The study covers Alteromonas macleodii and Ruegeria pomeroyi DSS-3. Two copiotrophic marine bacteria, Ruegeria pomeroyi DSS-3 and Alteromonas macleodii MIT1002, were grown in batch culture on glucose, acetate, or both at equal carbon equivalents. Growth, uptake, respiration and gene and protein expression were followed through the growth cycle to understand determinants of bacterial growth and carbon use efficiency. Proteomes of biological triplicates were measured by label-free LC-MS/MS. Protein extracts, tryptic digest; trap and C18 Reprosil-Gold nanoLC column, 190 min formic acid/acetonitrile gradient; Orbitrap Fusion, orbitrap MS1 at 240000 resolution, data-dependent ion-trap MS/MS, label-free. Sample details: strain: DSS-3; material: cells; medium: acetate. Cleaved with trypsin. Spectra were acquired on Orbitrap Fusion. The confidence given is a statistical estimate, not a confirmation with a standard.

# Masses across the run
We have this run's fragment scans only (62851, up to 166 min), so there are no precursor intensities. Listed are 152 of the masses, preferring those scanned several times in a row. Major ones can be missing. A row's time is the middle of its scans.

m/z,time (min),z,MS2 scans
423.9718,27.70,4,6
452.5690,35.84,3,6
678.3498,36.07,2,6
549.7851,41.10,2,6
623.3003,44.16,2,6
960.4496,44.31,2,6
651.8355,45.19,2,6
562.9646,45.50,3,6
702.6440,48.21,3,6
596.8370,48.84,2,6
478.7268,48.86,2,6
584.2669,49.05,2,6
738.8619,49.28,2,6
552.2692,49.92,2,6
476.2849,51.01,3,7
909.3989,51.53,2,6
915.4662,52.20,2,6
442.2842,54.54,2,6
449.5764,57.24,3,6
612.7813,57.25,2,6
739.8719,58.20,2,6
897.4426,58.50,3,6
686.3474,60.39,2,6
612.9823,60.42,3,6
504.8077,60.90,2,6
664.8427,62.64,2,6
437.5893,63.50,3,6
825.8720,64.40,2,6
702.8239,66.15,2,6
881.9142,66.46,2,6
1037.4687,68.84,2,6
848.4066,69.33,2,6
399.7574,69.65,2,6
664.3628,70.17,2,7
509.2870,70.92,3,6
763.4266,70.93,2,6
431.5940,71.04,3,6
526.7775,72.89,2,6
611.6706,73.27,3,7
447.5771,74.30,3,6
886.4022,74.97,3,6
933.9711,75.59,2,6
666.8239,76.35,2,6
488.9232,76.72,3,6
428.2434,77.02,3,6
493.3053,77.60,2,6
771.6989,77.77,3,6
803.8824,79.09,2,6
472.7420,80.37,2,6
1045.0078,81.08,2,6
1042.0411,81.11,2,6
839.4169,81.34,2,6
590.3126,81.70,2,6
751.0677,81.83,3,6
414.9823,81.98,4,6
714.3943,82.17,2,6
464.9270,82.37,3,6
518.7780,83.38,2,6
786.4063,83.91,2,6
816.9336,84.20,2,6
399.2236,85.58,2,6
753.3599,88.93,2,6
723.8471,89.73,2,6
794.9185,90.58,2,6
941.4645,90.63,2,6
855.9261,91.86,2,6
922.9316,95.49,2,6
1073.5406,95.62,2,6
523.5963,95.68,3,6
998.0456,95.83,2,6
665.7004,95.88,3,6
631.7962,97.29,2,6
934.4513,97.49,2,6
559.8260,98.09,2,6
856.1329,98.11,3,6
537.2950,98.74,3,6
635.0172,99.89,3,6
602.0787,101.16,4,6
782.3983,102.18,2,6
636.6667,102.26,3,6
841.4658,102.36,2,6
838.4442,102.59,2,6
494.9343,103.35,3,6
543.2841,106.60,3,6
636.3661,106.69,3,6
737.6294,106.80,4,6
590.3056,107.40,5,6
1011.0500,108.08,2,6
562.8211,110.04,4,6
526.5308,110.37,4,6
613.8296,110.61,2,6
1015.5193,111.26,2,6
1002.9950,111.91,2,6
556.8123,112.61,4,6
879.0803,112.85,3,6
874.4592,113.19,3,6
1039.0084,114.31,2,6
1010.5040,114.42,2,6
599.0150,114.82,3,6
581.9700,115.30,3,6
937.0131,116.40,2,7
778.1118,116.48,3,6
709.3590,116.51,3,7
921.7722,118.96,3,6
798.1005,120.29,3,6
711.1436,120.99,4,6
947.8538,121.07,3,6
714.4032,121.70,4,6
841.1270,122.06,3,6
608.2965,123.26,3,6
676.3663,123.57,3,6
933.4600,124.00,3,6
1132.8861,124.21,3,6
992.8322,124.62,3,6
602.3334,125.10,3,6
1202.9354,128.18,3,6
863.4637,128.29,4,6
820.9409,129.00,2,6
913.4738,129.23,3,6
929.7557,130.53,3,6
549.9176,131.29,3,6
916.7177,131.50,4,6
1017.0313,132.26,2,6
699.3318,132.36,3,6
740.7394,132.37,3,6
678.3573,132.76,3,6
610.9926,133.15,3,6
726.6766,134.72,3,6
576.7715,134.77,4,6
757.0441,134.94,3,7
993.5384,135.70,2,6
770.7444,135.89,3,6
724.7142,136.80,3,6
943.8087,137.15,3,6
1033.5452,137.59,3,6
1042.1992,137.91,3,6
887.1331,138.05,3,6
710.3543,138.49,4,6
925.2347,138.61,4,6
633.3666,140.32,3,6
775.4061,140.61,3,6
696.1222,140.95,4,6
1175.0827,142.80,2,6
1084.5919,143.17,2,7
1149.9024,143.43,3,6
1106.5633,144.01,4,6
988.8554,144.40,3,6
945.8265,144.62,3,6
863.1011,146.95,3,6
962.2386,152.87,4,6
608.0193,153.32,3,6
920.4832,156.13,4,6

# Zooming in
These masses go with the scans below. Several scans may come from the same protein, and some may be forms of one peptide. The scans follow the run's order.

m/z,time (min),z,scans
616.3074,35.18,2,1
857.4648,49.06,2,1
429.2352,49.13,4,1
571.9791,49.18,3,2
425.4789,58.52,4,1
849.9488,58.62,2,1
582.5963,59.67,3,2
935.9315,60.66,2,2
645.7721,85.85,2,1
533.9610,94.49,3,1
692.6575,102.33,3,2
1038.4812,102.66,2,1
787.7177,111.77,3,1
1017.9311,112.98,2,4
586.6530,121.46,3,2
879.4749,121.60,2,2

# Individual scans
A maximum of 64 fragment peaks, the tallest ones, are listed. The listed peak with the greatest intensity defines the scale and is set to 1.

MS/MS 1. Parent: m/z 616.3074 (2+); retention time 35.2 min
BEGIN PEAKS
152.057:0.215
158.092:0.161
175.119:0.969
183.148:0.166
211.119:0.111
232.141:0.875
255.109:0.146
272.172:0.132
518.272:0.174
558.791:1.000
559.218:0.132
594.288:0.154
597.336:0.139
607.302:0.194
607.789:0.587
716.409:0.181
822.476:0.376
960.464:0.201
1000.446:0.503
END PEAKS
Proposed peptide: DRDEVVGNATR, probability 99%
Peak assignments: [(558.791, "y10++"), (175.119, "y1"), (607.789, "parent-NH3++"), (960.464, "y9"), (607.302, "parent-H2O++"), (716.409, "y7"), (518.272, "y5"), (158.092, "y1-NH3"), (255.109, "b2-NH3")]

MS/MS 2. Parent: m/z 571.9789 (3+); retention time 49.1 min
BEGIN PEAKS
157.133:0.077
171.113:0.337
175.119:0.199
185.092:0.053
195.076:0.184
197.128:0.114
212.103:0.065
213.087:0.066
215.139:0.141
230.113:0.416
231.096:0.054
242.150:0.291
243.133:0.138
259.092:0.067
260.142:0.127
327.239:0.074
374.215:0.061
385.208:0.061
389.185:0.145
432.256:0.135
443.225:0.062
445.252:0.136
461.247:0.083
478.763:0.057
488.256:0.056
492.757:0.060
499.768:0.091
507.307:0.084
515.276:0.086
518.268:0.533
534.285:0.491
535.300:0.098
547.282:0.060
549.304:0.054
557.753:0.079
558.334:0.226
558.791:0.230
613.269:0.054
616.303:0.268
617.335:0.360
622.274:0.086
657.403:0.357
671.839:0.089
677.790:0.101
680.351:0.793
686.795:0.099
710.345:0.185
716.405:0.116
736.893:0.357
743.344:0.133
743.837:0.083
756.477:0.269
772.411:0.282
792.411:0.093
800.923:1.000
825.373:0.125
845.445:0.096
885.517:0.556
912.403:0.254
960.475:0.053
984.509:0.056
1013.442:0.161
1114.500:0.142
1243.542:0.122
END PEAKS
Compared with scan 1, this peptide measures about 482.31 Da heavier. Recurring here: that scan's y1, y5, y7, y9 and y10++.
Proposed peptide: IGAIKDRDEVVGNATR, probability 99%
Peak assignments: [(800.923, "y15++"), (680.351, "y12++"), (518.268, "y5"), (534.285, "y15+++"), (617.335, "y6"), (736.893, "y13++"), (171.113, "b2"), (242.150, "b3"), (772.411, "y14++"), (616.303, "y11++"), (558.791, "y10++"), (175.119, "y1"), (716.405, "y7"), (845.445, "y8"), (792.411, "y15-NH3++"), (499.768, "b9++"), (671.839, "y12-NH3++"), (515.276, "y14+++"), (461.247, "y4"), (385.208, "int. EVVG"), (549.304, "b10++"), (960.475, "y9")]
Probable co-eluting peptide: TQIEETTSDYDREK [z=3] - b2 230.113, y3 432.256, y4 547.282, y5 710.345, y6 825.373, y7 912.403, y9 1114.500, y10 1243.542

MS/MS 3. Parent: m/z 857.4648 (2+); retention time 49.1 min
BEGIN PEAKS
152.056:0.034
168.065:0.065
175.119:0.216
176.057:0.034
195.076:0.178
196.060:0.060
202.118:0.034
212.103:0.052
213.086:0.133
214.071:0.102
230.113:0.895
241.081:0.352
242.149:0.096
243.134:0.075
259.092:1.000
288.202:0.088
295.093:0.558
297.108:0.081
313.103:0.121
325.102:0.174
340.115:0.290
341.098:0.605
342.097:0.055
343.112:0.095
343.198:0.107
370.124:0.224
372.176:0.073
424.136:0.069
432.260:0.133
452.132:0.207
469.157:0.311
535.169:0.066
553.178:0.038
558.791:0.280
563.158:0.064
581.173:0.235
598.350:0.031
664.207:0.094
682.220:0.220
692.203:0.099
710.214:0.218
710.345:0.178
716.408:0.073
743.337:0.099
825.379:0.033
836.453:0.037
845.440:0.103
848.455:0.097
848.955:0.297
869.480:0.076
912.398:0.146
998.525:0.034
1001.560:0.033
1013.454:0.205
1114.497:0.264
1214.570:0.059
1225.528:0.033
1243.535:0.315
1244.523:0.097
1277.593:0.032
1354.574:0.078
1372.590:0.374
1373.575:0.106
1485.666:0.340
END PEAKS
Same neutral mass as scan 2, at another charge and at about the same time. Recurring here: that scan's b3, y1, y7, y8 and y10++.
Proposed peptide: IGAIKDRDEVVGNATR, probability 90%
Peak assignments: [(848.955, "parent-NH3++"), (558.791, "y10++"), (175.119, "y1"), (845.440, "y8"), (848.455, "parent-H2O++"), (242.149, "b3"), (869.480, "b8"), (716.408, "y7"), (1214.570, "y11-NH3"), (998.525, "b9"), (598.350, "b6")]
Probable co-eluting peptide: TQIEETTSDYDREK [z=2] - b2 230.113, b3 343.198, y5 710.345, y7 912.398, y8 1013.454, y9 1114.497, y10 1243.535, y11 1372.590, y12 1485.666

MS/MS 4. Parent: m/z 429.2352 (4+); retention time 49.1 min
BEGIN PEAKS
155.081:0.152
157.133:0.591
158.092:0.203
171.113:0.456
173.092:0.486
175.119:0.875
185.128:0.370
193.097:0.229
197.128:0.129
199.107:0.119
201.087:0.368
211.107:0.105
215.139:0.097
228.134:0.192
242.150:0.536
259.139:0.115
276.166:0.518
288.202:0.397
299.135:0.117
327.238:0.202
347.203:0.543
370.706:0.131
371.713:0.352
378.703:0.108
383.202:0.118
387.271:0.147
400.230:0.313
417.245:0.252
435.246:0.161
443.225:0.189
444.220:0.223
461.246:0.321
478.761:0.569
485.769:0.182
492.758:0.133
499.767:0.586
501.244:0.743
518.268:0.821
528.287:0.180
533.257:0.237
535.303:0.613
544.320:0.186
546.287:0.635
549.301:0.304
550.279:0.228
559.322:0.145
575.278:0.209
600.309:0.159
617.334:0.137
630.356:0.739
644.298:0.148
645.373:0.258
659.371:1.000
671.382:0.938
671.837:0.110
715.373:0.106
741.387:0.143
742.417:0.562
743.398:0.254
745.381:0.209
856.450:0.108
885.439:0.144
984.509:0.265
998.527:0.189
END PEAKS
Same neutral mass as scan 2, in a different charge state and at about the same time. Shared peaks include scan 2's b2, b3, b9++, b10++, y1, y4, y5 and y6.
Proposed peptide: IGAIKDRDEVVGNATR, probability 99%
Peak assignments: [(175.119, "y1"), (518.268, "y5"), (501.244, "y5-NH3"), (499.767, "b9++"), (347.203, "y3"), (242.150, "b3"), (276.166, "y2"), (171.113, "b2"), (461.246, "y4"), (400.230, "int. KDR"), (549.301, "b10++"), (550.279, "y10-NH3++"), (444.220, "y4-NH3"), (158.092, "y1-NH3"), (998.527, "b9"), (435.246, "b8++"), (600.309, "y6-NH3"), (617.334, "y6"), (259.139, "y2-NH3"), (671.837, "y12-NH3++")]

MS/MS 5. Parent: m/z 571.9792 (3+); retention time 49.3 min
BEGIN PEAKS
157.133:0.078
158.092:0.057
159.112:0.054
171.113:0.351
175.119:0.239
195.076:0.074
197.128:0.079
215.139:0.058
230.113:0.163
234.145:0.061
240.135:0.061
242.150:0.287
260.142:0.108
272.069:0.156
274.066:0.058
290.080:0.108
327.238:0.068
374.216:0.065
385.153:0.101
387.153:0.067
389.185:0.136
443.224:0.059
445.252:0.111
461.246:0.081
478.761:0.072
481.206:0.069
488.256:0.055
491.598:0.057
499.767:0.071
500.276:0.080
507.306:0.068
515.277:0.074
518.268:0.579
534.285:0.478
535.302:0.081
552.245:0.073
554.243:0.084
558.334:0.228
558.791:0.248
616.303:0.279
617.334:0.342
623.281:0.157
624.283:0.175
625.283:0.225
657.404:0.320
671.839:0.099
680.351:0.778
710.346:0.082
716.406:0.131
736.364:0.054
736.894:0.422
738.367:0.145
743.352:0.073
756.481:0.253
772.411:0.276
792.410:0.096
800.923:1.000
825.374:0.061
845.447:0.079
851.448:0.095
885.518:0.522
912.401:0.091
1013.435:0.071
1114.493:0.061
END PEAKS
Same neutral mass as scan 3, at another charge and at about the same time. Recurring here: that scan's b3, y1, y7, y8 and y10++.
Proposed peptide: IGAIKDRDEVVGNATR, probability 99%
Peak assignments: [(800.923, "y15++"), (680.351, "y12++"), (518.268, "y5"), (534.285, "y15+++"), (736.894, "y13++"), (171.113, "b2"), (617.334, "y6"), (242.150, "b3"), (616.303, "y11++"), (772.411, "y14++"), (558.791, "y10++"), (175.119, "y1"), (716.406, "y7"), (671.839, "y12-NH3++"), (792.410, "y15-NH3++"), (461.246, "y4"), (845.447, "y8"), (515.277, "y14+++"), (499.767, "b9++"), (158.092, "y1-NH3"), (491.598, "y13+++")]
Probable co-eluting peptide: TQIEETTSDYDREK [z=3] - b2 230.113, y5 710.346, y6 825.374, y7 912.401, y9 1114.493

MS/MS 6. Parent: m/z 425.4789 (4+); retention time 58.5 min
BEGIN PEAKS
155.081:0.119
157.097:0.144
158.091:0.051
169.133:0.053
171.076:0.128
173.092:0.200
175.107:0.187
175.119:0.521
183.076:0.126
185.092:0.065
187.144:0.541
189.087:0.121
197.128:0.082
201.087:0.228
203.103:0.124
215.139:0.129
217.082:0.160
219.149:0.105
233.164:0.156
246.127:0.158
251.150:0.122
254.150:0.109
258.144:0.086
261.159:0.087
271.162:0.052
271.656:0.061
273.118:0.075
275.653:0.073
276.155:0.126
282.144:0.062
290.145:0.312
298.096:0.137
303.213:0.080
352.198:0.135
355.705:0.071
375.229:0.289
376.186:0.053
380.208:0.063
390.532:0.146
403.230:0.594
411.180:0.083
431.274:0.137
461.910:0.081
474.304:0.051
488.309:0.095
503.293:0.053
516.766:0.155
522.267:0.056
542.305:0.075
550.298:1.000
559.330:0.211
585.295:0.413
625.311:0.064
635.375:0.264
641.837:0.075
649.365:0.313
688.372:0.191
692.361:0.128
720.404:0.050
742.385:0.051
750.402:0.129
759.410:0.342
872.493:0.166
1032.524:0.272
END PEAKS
Proposed peptide: TTLTLHC[+57.0215]IAEQQKR, probability 99%
Peak assignments: [(175.119, "y1"), (585.295, "y9++"), (759.410, "y6"), (649.365, "b6-H2O"), (1032.524, "y8"), (559.330, "y4"), (688.372, "y5"), (175.107, "a2"), (872.493, "y7"), (516.766, "y8++"), (390.532, "y9+++"), (431.274, "y3"), (352.198, "int. TLH"), (692.361, "y11++"), (203.103, "b2"), (411.180, "int. LHC[+57.0215]"), (461.910, "y11+++"), (303.213, "y2"), (641.837, "y10++"), (542.305, "y4-NH3"), (185.092, "b2-H2O"), (380.208, "y6++"), (271.656, "y4-NH3++"), (158.091, "y1-NH3"), (742.385, "y6-NH3")]

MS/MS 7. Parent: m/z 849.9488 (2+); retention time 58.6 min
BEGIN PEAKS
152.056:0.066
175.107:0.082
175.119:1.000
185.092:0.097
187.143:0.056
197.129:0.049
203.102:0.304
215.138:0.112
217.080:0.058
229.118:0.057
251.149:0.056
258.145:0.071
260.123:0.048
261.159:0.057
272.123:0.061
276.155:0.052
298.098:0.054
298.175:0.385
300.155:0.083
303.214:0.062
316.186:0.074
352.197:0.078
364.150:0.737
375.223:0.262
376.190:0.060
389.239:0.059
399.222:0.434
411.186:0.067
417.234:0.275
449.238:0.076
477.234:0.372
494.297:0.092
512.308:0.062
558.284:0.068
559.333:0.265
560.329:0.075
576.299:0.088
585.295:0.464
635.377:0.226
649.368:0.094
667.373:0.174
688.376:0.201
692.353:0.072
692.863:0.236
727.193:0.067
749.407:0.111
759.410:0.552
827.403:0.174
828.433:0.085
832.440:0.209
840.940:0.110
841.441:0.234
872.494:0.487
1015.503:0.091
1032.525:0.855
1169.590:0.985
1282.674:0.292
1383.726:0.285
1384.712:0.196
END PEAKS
Same neutral mass as scan 6, at another charge and at about the same time. Recurring here: that scan's y2, y4, y5, y6, y7, y8, y9++ and y11++.
Proposed peptide: TTLTLHC[+57.0215]IAEQQKR, probability 99%
Peak assignments: [(175.119, "y1"), (1169.590, "y9"), (1032.525, "y8"), (759.410, "y6"), (872.494, "y7"), (585.295, "y9++"), (399.222, "b4-H2O"), (298.175, "b3-H2O"), (203.102, "b2"), (1282.674, "y10"), (1383.726, "y11"), (417.234, "b4"), (559.333, "y4"), (841.441, "parent-NH3++"), (688.376, "y5"), (827.403, "b7"), (667.373, "b6"), (215.138, "int. TL"), (840.940, "parent-H2O++"), (185.092, "b2-H2O"), (649.368, "b6-H2O"), (1015.503, "y8-NH3"), (576.299, "y9-H2O++"), (175.107, "a2"), (352.197, "int. TLH"), (316.186, "b3"), (692.353, "y11++"), (512.308, "b5-H2O"), (303.214, "y2"), (389.239, "a4"), (187.143, "int. TL-CO"), (251.149, "int. LH"), (298.098, "int. HC[+57.0215]"), (197.129, "int. TL-H2O")]

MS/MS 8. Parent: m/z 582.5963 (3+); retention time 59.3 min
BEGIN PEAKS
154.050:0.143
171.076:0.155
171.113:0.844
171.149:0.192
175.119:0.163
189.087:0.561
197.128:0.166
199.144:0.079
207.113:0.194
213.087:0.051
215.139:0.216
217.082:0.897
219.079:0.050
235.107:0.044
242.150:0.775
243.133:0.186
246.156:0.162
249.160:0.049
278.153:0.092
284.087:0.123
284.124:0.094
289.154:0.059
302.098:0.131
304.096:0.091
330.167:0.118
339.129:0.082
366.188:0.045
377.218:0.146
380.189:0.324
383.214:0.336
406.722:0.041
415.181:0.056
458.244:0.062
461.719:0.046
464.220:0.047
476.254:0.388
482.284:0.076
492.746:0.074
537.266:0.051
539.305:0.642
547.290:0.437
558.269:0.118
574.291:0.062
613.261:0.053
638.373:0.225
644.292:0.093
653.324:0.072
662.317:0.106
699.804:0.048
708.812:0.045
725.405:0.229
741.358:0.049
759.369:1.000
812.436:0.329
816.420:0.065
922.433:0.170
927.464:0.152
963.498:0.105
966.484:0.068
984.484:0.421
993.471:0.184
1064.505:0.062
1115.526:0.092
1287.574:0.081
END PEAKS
Proposed peptide: SELEGDMGDSSVGVHAR, probability 99%
Peak assignments: [(217.082, "b2"), (539.305, "y5"), (189.087, "a2"), (984.484, "y10"), (383.214, "y3"), (812.436, "y8"), (725.405, "y7"), (638.373, "y6"), (215.139, "int. EL-CO"), (243.133, "int. EL"), (175.119, "y1"), (246.156, "y2"), (927.464, "y9"), (302.098, "int. EGD"), (284.087, "int. EGD-H2O"), (558.269, "y11++"), (330.167, "b3"), (644.292, "y13++"), (1115.526, "y11"), (304.096, "int. GDM"), (1287.574, "y13"), (482.284, "y4"), (492.746, "y10++"), (966.484, "y10-H2O"), (415.181, "int. LEGD"), (699.804, "y14-H2O++"), (708.812, "y14++"), (366.188, "y3-NH3"), (406.722, "y8++")]
Probable co-eluting peptide: VAAYPDAPTMK [z=2] - b2 171.113, b3 242.150, y2 278.153, y4 476.254, y5 547.290, y6 662.317, y7 759.369, y8 922.433, y9 993.471, y10 1064.505

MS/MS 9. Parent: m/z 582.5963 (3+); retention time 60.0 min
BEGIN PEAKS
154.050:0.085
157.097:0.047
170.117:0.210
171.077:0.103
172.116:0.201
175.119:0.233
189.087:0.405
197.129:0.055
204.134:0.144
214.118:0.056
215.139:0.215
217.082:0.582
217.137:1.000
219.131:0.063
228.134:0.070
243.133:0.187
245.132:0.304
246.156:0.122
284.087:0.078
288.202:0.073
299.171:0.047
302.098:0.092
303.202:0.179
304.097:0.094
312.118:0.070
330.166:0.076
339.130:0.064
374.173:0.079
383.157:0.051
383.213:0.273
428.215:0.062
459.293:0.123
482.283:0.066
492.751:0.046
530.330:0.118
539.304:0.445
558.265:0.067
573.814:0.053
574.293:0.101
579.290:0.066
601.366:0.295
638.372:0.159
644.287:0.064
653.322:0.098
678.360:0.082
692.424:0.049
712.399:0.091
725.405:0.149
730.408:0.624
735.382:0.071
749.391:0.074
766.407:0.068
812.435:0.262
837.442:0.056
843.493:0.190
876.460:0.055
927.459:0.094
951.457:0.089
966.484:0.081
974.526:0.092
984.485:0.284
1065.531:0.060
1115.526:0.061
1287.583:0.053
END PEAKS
The same precursor as scan 8. Recurring here: scan 8's y8, y9, y10, y10++, y11, y11++, y13 and y13++.
Proposed peptide: SELEGDMGDSSVGVHAR, probability 99%
Peak assignments: [(217.082, "b2"), (539.304, "y5"), (189.087, "a2"), (984.485, "y10"), (383.213, "y3"), (812.435, "y8"), (175.119, "y1"), (638.372, "y6"), (725.405, "y7"), (246.156, "y2"), (927.459, "y9"), (304.097, "int. GDM"), (302.098, "int. EGD"), (284.087, "int. EGD-H2O"), (330.166, "b3"), (558.265, "y11++"), (482.283, "y4"), (644.287, "y13++"), (1115.526, "y11"), (1287.583, "y13"), (492.751, "y10++")]
Probable co-eluting peptide: VGGTTAVFAADR [z=2] - b2 157.097, b3 214.118, y5 579.290, y6 678.360, y7 749.391, y11 1065.531

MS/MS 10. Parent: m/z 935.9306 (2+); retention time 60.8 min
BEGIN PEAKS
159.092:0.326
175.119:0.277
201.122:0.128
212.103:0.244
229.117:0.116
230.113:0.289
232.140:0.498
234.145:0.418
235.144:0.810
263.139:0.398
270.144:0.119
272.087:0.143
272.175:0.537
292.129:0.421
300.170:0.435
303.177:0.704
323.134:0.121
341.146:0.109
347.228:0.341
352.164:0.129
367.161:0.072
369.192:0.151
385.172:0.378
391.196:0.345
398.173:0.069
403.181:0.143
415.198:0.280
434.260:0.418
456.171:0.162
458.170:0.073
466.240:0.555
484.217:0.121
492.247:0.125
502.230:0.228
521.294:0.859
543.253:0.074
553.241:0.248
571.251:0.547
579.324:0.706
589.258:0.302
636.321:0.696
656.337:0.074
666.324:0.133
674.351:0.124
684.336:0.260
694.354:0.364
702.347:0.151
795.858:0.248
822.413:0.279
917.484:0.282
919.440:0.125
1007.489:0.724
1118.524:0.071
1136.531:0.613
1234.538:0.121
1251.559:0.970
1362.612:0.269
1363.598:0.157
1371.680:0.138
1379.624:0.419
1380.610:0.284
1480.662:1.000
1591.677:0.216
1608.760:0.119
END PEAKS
Proposed peptide: VYQTQDEANQDLYAGR, probability 99%
Peak assignments: [(1480.662, "y13"), (1251.559, "y11"), (235.144, "a2"), (1007.489, "y9"), (579.324, "y5"), (303.177, "y3"), (1136.531, "y10"), (466.240, "y4"), (232.140, "y2"), (292.129, "int. YQ"), (1379.624, "y12"), (263.139, "b2"), (694.354, "y6"), (391.196, "b3"), (230.113, "int. QT"), (822.413, "y7"), (175.119, "y1"), (795.858, "y14-H2O++"), (212.103, "int. QT-H2O"), (201.122, "int. DL-CO"), (492.247, "b4"), (1234.538, "y11-NH3"), (229.117, "int. DL"), (1118.524, "y10-H2O")]

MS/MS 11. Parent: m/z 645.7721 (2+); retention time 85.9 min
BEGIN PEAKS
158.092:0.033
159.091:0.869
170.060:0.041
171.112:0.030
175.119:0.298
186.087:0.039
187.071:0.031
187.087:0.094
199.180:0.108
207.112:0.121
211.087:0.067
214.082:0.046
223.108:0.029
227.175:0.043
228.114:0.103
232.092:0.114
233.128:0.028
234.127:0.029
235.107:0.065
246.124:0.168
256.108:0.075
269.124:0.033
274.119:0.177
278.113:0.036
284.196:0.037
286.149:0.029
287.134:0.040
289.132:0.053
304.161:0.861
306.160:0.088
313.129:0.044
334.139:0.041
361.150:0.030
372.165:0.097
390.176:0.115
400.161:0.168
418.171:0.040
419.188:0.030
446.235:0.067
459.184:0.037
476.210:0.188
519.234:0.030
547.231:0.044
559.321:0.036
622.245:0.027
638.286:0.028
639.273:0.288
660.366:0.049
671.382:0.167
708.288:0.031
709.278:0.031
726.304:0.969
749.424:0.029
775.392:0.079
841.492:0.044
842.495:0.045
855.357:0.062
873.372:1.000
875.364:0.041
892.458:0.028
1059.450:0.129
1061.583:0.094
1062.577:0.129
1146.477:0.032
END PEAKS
Proposed peptide: SGSWFSYGDER, probability 99%
Peak assignments: [(873.372, "y7"), (726.304, "y6"), (159.091, "W immonium"), (304.161, "y2"), (175.119, "y1"), (639.273, "y5"), (476.210, "y4"), (274.119, "int. SW"), (246.124, "int. SW-CO"), (400.161, "b4-H2O"), (1059.450, "y8"), (207.112, "int. FS-CO"), (390.176, "a4"), (232.092, "b3"), (256.108, "int. SW-H2O"), (235.107, "int. FS"), (855.357, "y7-H2O"), (214.082, "b3-H2O"), (547.231, "b5-H2O"), (287.134, "y2-NH3"), (418.171, "b4"), (459.184, "y4-NH3"), (158.092, "y1-NH3"), (1146.477, "y9"), (708.288, "y6-H2O"), (709.278, "y6-NH3"), (419.188, "y3"), (286.149, "y2-H2O"), (622.245, "y5-NH3")]

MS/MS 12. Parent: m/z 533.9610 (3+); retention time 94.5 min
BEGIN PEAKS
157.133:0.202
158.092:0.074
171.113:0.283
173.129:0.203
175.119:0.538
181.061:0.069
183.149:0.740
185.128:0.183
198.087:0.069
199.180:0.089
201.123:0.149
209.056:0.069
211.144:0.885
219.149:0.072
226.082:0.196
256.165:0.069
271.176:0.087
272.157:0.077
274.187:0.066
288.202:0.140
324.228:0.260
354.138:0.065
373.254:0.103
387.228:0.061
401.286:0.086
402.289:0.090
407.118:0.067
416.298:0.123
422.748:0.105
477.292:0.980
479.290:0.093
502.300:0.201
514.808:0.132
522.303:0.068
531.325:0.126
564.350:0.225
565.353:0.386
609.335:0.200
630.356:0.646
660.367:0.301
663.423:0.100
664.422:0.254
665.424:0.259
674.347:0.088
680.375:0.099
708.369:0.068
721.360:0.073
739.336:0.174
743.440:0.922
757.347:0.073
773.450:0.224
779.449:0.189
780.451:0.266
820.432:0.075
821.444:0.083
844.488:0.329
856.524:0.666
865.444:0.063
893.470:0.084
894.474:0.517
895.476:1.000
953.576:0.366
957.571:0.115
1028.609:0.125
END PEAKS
Proposed peptide: ENQSIALAIEDKIR, probability 99%
Peak assignments: [(175.119, "y1"), (844.488, "y7"), (660.367, "y5"), (773.450, "y6"), (226.082, "b2-H2O"), (288.202, "y2"), (514.808, "y9++"), (531.325, "y4"), (1028.609, "y9"), (416.298, "y3"), (957.571, "y8"), (422.748, "y7++"), (479.290, "y8++"), (271.176, "y2-NH3"), (158.092, "y1-NH3"), (354.138, "b3-H2O"), (387.228, "y6++")]
Probable co-eluting peptide: IPLIQEVVR [z=2] - b2 211.144, y2 274.187, b3 324.228, y3 373.254, y4 502.300, y5 630.356, y6 743.440, y7 856.524, y8 953.576

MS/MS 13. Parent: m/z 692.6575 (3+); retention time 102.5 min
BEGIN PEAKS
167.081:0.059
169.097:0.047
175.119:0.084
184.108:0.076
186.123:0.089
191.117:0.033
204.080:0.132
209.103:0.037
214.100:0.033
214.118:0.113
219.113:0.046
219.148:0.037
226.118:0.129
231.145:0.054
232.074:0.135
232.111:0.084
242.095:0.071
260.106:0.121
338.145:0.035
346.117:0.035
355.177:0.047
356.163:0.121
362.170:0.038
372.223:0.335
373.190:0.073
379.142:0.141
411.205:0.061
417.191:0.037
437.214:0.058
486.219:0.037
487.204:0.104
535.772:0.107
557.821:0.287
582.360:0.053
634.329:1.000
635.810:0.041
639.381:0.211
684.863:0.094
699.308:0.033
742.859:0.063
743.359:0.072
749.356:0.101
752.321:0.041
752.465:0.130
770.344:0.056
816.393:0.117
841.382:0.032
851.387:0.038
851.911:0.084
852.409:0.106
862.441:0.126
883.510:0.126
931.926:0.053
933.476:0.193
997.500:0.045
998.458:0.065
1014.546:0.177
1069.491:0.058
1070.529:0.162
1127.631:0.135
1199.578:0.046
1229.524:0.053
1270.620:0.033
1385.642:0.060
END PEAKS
Proposed peptide: GGVC[+57.0215]AFVDAEHALDPQYAR, probability 99%
Peak assignments: [(634.329, "y5"), (933.476, "y8"), (1070.529, "y9"), (379.142, "int. C[+57.0215]AF"), (862.441, "y7"), (816.393, "y14++"), (214.118, "b3"), (535.772, "y9++"), (852.409, "y15++ iso1"), (749.356, "y6"), (186.123, "a3"), (175.119, "y1"), (851.911, "y15++"), (743.359, "y13++ iso1"), (742.859, "y13++"), (1385.642, "y12"), (437.214, "int. HALD"), (770.344, "b15++"), (931.926, "y16++"), (1199.578, "y10"), (635.810, "y11++"), (362.170, "int. FVD"), (338.145, "int. AEH"), (1270.620, "y11")]

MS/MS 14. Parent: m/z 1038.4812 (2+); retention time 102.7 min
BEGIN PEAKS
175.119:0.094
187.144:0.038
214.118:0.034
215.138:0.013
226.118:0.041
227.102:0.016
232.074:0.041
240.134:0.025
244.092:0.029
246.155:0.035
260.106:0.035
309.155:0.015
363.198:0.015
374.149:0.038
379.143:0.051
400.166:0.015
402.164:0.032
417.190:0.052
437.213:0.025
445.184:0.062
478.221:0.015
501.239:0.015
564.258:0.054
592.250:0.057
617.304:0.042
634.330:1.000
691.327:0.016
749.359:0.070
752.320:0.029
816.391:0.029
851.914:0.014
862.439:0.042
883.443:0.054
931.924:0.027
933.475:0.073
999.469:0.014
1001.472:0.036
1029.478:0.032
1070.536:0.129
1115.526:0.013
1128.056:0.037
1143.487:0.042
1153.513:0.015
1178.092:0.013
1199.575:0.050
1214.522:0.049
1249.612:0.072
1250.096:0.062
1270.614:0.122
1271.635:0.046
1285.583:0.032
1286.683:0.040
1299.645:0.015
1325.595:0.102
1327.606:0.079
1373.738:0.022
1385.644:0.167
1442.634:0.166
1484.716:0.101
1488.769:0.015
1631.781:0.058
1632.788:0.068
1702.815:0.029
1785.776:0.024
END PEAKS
The same neutral mass as scan 13, at another charge and at about the same time. The peaks in common include scan 13's y8, y9, y10, y11, y12, y14++, y15++ and y16++.
Proposed peptide: GGVC[+57.0215]AFVDAEHALDPQYAR, probability 99%
Peak assignments: [(634.330, "y5"), (1385.644, "y12"), (1442.634, "b14"), (1070.536, "y9"), (1270.614, "y11"), (1484.716, "y13"), (175.119, "y1"), (1327.606, "b13"), (933.475, "y8"), (749.359, "y6"), (1632.788, "y14 iso1"), (445.184, "b5"), (1631.781, "y14"), (592.250, "b6"), (564.258, "a6"), (417.190, "a5"), (379.143, "int. C[+57.0215]AF"), (1199.575, "y10"), (1214.522, "b12"), (1143.487, "b11"), (862.439, "y7"), (617.304, "y5-NH3"), (232.074, "int. C[+57.0215]A"), (226.118, "int. PQ"), (374.149, "b4"), (260.106, "int. VC[+57.0215]"), (246.155, "y2"), (214.118, "b3"), (1029.478, "parent-H2O++"), (1702.815, "y15"), (816.391, "y14++"), (931.924, "y16++"), (437.213, "int. HALD"), (691.327, "b7"), (851.914, "y15++")]

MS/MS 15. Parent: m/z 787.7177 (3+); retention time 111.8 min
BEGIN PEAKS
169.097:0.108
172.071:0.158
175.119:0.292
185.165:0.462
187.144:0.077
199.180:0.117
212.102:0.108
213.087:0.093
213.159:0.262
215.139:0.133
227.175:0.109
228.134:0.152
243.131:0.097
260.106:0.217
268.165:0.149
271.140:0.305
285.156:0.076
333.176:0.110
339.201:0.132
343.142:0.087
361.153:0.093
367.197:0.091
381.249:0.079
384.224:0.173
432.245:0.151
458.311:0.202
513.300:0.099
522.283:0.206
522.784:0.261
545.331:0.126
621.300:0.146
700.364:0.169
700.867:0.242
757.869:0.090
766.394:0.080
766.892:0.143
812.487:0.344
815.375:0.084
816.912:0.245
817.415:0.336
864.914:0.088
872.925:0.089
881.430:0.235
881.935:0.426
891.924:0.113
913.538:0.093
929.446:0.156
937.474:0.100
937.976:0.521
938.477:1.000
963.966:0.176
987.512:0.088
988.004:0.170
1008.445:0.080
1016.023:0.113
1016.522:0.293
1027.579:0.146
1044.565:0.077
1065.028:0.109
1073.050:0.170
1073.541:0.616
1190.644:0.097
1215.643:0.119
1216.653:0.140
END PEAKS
Proposed peptide: MQTIDFSNAYYNTPAVIVADK, probability 90%
Peak assignments: [(812.487, "y8"), (260.106, "b2"), (432.245, "y4"), (1027.579, "y10"), (545.331, "y5"), (333.176, "y3"), (1190.644, "y11"), (913.538, "y9"), (361.153, "b3"), (343.142, "b3-H2O"), (1008.445, "b9")]

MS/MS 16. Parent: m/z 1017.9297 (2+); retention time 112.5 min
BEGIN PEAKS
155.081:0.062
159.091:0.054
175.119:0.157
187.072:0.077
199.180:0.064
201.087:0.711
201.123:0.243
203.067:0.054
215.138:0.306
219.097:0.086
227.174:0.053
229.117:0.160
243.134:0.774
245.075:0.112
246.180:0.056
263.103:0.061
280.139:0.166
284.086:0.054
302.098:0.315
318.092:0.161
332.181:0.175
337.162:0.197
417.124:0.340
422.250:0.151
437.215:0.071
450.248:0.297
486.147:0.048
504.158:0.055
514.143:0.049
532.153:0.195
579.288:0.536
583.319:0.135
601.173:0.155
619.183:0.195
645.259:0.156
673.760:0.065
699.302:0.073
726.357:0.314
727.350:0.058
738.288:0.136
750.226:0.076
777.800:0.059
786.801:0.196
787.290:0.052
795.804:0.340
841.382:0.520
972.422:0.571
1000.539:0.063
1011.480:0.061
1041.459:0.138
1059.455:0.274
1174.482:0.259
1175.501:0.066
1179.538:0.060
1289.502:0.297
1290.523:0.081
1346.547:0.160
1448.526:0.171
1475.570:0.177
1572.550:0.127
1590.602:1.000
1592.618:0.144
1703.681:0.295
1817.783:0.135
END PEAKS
Proposed peptide: AAHGLEFDMSDDGEDILEA, probability 99%
Peak assignments: [(1590.602, "b15"), (243.134, "int. LE"), (201.087, "y2-H2O"), (972.422, "b9"), (579.288, "b6"), (841.382, "b8"), (417.124, "int. DDGE"), (795.804, "b15++"), (302.098, "int. DGE"), (726.357, "b7"), (215.138, "int. LE-CO"), (450.248, "b5"), (1289.502, "b12"), (1703.681, "b16"), (1059.455, "b10"), (1174.482, "b11"), (201.123, "int. DI-CO"), (337.162, "b4"), (786.801, "b15-H2O++"), (1475.570, "b14"), (332.181, "y3"), (280.139, "b3"), (318.092, "int. SDD"), (229.117, "int. DI"), (645.259, "b12++"), (422.250, "a5"), (738.288, "b14++"), (245.075, "int. ED"), (219.097, "y2"), (187.072, "int. GE"), (437.215, "int. HGLE"), (199.180, "int. IL-CO"), (263.103, "int. FD"), (284.086, "int. DGE-H2O"), (203.067, "int. SD"), (227.174, "int. IL")]

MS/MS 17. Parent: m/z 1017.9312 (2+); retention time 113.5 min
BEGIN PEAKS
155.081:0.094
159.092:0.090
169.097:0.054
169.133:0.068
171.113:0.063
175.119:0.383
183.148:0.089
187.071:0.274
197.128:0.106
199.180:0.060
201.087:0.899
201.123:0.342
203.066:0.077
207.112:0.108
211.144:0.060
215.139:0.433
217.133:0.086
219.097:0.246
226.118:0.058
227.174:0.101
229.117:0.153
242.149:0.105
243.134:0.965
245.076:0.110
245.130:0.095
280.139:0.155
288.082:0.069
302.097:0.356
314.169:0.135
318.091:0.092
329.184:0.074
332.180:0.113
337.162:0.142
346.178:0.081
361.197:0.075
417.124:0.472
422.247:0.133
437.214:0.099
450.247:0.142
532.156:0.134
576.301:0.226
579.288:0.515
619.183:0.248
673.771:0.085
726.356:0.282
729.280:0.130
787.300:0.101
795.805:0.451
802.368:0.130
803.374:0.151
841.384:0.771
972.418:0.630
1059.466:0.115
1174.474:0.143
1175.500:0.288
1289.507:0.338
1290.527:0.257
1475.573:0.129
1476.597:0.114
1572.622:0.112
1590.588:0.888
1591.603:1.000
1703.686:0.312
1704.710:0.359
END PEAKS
Same precursor as scan 16. Recurring here: that scan's b11, b12, b14, b15, b15++, b16, y2 and y3.
Proposed peptide: AAHGLEFDMSDDGEDILEA, probability 99%
Peak assignments: [(1591.603, "b15 iso1"), (243.134, "int. LE"), (201.087, "y2-H2O"), (1590.588, "b15"), (841.384, "b8"), (972.418, "b9"), (579.288, "b6"), (417.124, "int. DDGE"), (795.805, "b15++"), (215.139, "int. LE-CO"), (302.097, "int. DGE"), (201.123, "int. DI-CO"), (1289.507, "b12"), (1703.686, "b16"), (726.356, "b7"), (187.071, "int. GE"), (219.097, "y2"), (280.139, "b3"), (229.117, "int. DI"), (1174.474, "b11"), (450.247, "b5"), (337.162, "b4"), (314.169, "y3-H2O"), (422.247, "a5"), (729.280, "b14-H2O++"), (1475.573, "b14"), (1059.466, "b10"), (332.180, "y3"), (245.076, "int. ED"), (227.174, "int. IL"), (437.214, "int. HGLE"), (318.091, "int. SDD"), (673.771, "b13++"), (203.066, "int. SD"), (288.082, "int. DDG"), (171.113, "int. GL"), (199.180, "int. IL-CO")]

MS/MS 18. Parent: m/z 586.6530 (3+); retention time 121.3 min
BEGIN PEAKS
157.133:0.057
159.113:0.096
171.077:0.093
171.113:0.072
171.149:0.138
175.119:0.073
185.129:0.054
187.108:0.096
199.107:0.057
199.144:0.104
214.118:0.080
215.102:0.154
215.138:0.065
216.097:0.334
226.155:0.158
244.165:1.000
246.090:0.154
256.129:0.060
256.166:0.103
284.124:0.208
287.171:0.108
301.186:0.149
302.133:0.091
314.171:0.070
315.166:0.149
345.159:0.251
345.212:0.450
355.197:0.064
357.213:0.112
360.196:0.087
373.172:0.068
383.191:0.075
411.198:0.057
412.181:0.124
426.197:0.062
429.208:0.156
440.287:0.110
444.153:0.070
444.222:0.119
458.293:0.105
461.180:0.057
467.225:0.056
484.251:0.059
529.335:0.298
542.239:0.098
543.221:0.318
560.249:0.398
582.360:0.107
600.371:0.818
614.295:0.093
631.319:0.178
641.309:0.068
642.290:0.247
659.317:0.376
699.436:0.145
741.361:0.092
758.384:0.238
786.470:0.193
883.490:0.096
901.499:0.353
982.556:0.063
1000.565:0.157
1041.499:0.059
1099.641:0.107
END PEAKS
Proposed peptide: SGAVNMVVVDSVAALTPK, probability 99%
Peak assignments: [(244.165, "y2"), (600.371, "y6"), (345.212, "y3"), (560.249, "b6"), (659.317, "b7"), (901.499, "y9"), (216.097, "b3"), (543.221, "b6-NH3"), (529.335, "y5"), (345.159, "int. VNM"), (642.290, "b7-NH3"), (758.384, "b8"), (284.124, "int. VDS-H2O"), (786.470, "y8"), (631.319, "a7"), (226.155, "y2-H2O"), (1000.565, "y10"), (429.208, "b5"), (215.102, "int. VD"), (246.090, "int. NM"), (315.166, "b4"), (699.436, "y7"), (171.149, "int. VV-CO"), (412.181, "b5-NH3"), (357.213, "int. AALT"), (440.287, "y4-H2O"), (287.171, "a4"), (582.360, "y6-H2O"), (1099.641, "y11"), (458.293, "y4"), (199.144, "int. VV"), (256.166, "y5-H2O++"), (542.239, "b6-H2O"), (187.108, "int. SV"), (159.113, "int. SV-CO"), (883.490, "y9-H2O"), (741.361, "b8-NH3"), (302.133, "int. VDS"), (214.118, "int. VN"), (171.113, "int. AV"), (314.171, "int. VVD"), (373.172, "int. DSVA"), (641.309, "b7-H2O"), (215.138, "int. LT"), (982.556, "y10-H2O"), (1041.499, "b11-H2O"), (157.133, "int. AL-CO"), (199.107, "int. TP"), (411.198, "b5-H2O"), (185.129, "int. AL")]

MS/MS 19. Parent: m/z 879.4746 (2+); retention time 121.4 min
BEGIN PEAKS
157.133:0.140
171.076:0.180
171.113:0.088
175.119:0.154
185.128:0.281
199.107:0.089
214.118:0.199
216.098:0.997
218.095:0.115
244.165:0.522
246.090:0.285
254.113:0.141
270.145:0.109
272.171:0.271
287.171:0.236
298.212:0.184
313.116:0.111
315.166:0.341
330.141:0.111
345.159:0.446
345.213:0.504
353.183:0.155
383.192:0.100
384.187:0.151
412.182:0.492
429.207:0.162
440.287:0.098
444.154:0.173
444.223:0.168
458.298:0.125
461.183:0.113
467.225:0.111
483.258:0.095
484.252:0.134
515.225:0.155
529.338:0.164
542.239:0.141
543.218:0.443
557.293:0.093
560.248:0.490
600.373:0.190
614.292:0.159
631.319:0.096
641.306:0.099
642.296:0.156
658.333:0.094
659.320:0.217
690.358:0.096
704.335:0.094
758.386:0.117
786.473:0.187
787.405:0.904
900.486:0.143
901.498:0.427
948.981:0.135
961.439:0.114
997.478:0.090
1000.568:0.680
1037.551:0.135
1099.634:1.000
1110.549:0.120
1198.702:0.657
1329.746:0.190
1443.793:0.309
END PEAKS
The same neutral mass as scan 18, at another charge and at about the same time. The peaks in common include that scan's y3, y4, y5, y6, y8, y9, y10 and y11.
Proposed peptide: SGAVNMVVVDSVAALTPK, probability 99%
Peak assignments: [(1099.634, "y11"), (216.098, "b3"), (1000.568, "y10"), (1198.702, "y12"), (244.165, "y2"), (345.213, "y3"), (412.182, "b5-NH3"), (560.248, "b6"), (345.159, "int. VNM"), (543.218, "b6-NH3"), (901.498, "y9"), (315.166, "b4"), (1443.793, "y14"), (246.090, "int. NM"), (287.171, "a4"), (659.320, "b7"), (214.118, "int. VN"), (1329.746, "y13"), (600.373, "y6"), (786.473, "y8"), (529.338, "y5"), (429.207, "b5"), (642.296, "b7-NH3"), (542.239, "b6-H2O"), (458.298, "y4"), (758.386, "b8"), (218.095, "int. NM-CO"), (641.306, "b7-H2O"), (440.287, "y4-H2O"), (631.319, "a7"), (199.107, "int. TP"), (171.113, "int. AV")]
Probable co-eluting peptide: ALLAEAGLPNGFETTLHLPPPSYAR [z=3] - y1 175.119, b2 185.128, b3 298.212, y6 690.358, y7 787.405, y9 1037.551

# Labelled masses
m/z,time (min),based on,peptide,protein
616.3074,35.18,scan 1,DRDEVVGNATR,recA
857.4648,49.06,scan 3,IGAIKDRDEVVGNATR,recA
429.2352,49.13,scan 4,IGAIKDRDEVVGNATR,recA
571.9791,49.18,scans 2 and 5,IGAIKDRDEVVGNATR,recA
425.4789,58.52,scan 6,TTLTLHC[+57.0215]IAEQQKR,recA
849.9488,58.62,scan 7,TTLTLHC[+57.0215]IAEQQKR,recA
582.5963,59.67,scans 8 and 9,SELEGDMGDSSVGVHAR,recA
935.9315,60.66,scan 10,VYQTQDEANQDLYAGR,"Polar amino acid uptake family ABC transporter, periplasmic substrate-binding protein (Q5LLF8)"
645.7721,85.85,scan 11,SGSWFSYGDER,recA
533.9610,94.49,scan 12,ENQSIALAIEDKIR,recA
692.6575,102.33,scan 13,GGVC[+57.0215]AFVDAEHALDPQYAR,recA
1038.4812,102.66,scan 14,GGVC[+57.0215]AFVDAEHALDPQYAR,recA
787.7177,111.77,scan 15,MQTIDFSNAYYNTPAVIVADK,"Polar amino acid uptake family ABC transporter, periplasmic substrate-binding protein (Q5LLF8)"
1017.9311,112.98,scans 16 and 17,AAHGLEFDMSDDGEDILEA,recA
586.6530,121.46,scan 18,SGAVNMVVVDSVAALTPK,recA
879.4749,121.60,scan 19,SGAVNMVVVDSVAALTPK,recA

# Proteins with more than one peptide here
- Scans 1, 2, 3, 4, 5, 6, 7, 8, 9, 11, 12, 13, 14, 16, 17, 18 and 19: 9 peptides of Protein RecA (recA, Q5LRU0). These scans cover residues 77-109, 139-173, 232-247, 291-301 and 315-347 of its 347 residues.
- Scans 10 and 15: 2 peptides of Polar amino acid uptake family ABC transporter, periplasmic substrate-binding protein (SPOA0069, Q5LLF8). These scans cover residues 99-119 and 158-173 of its 256 residues.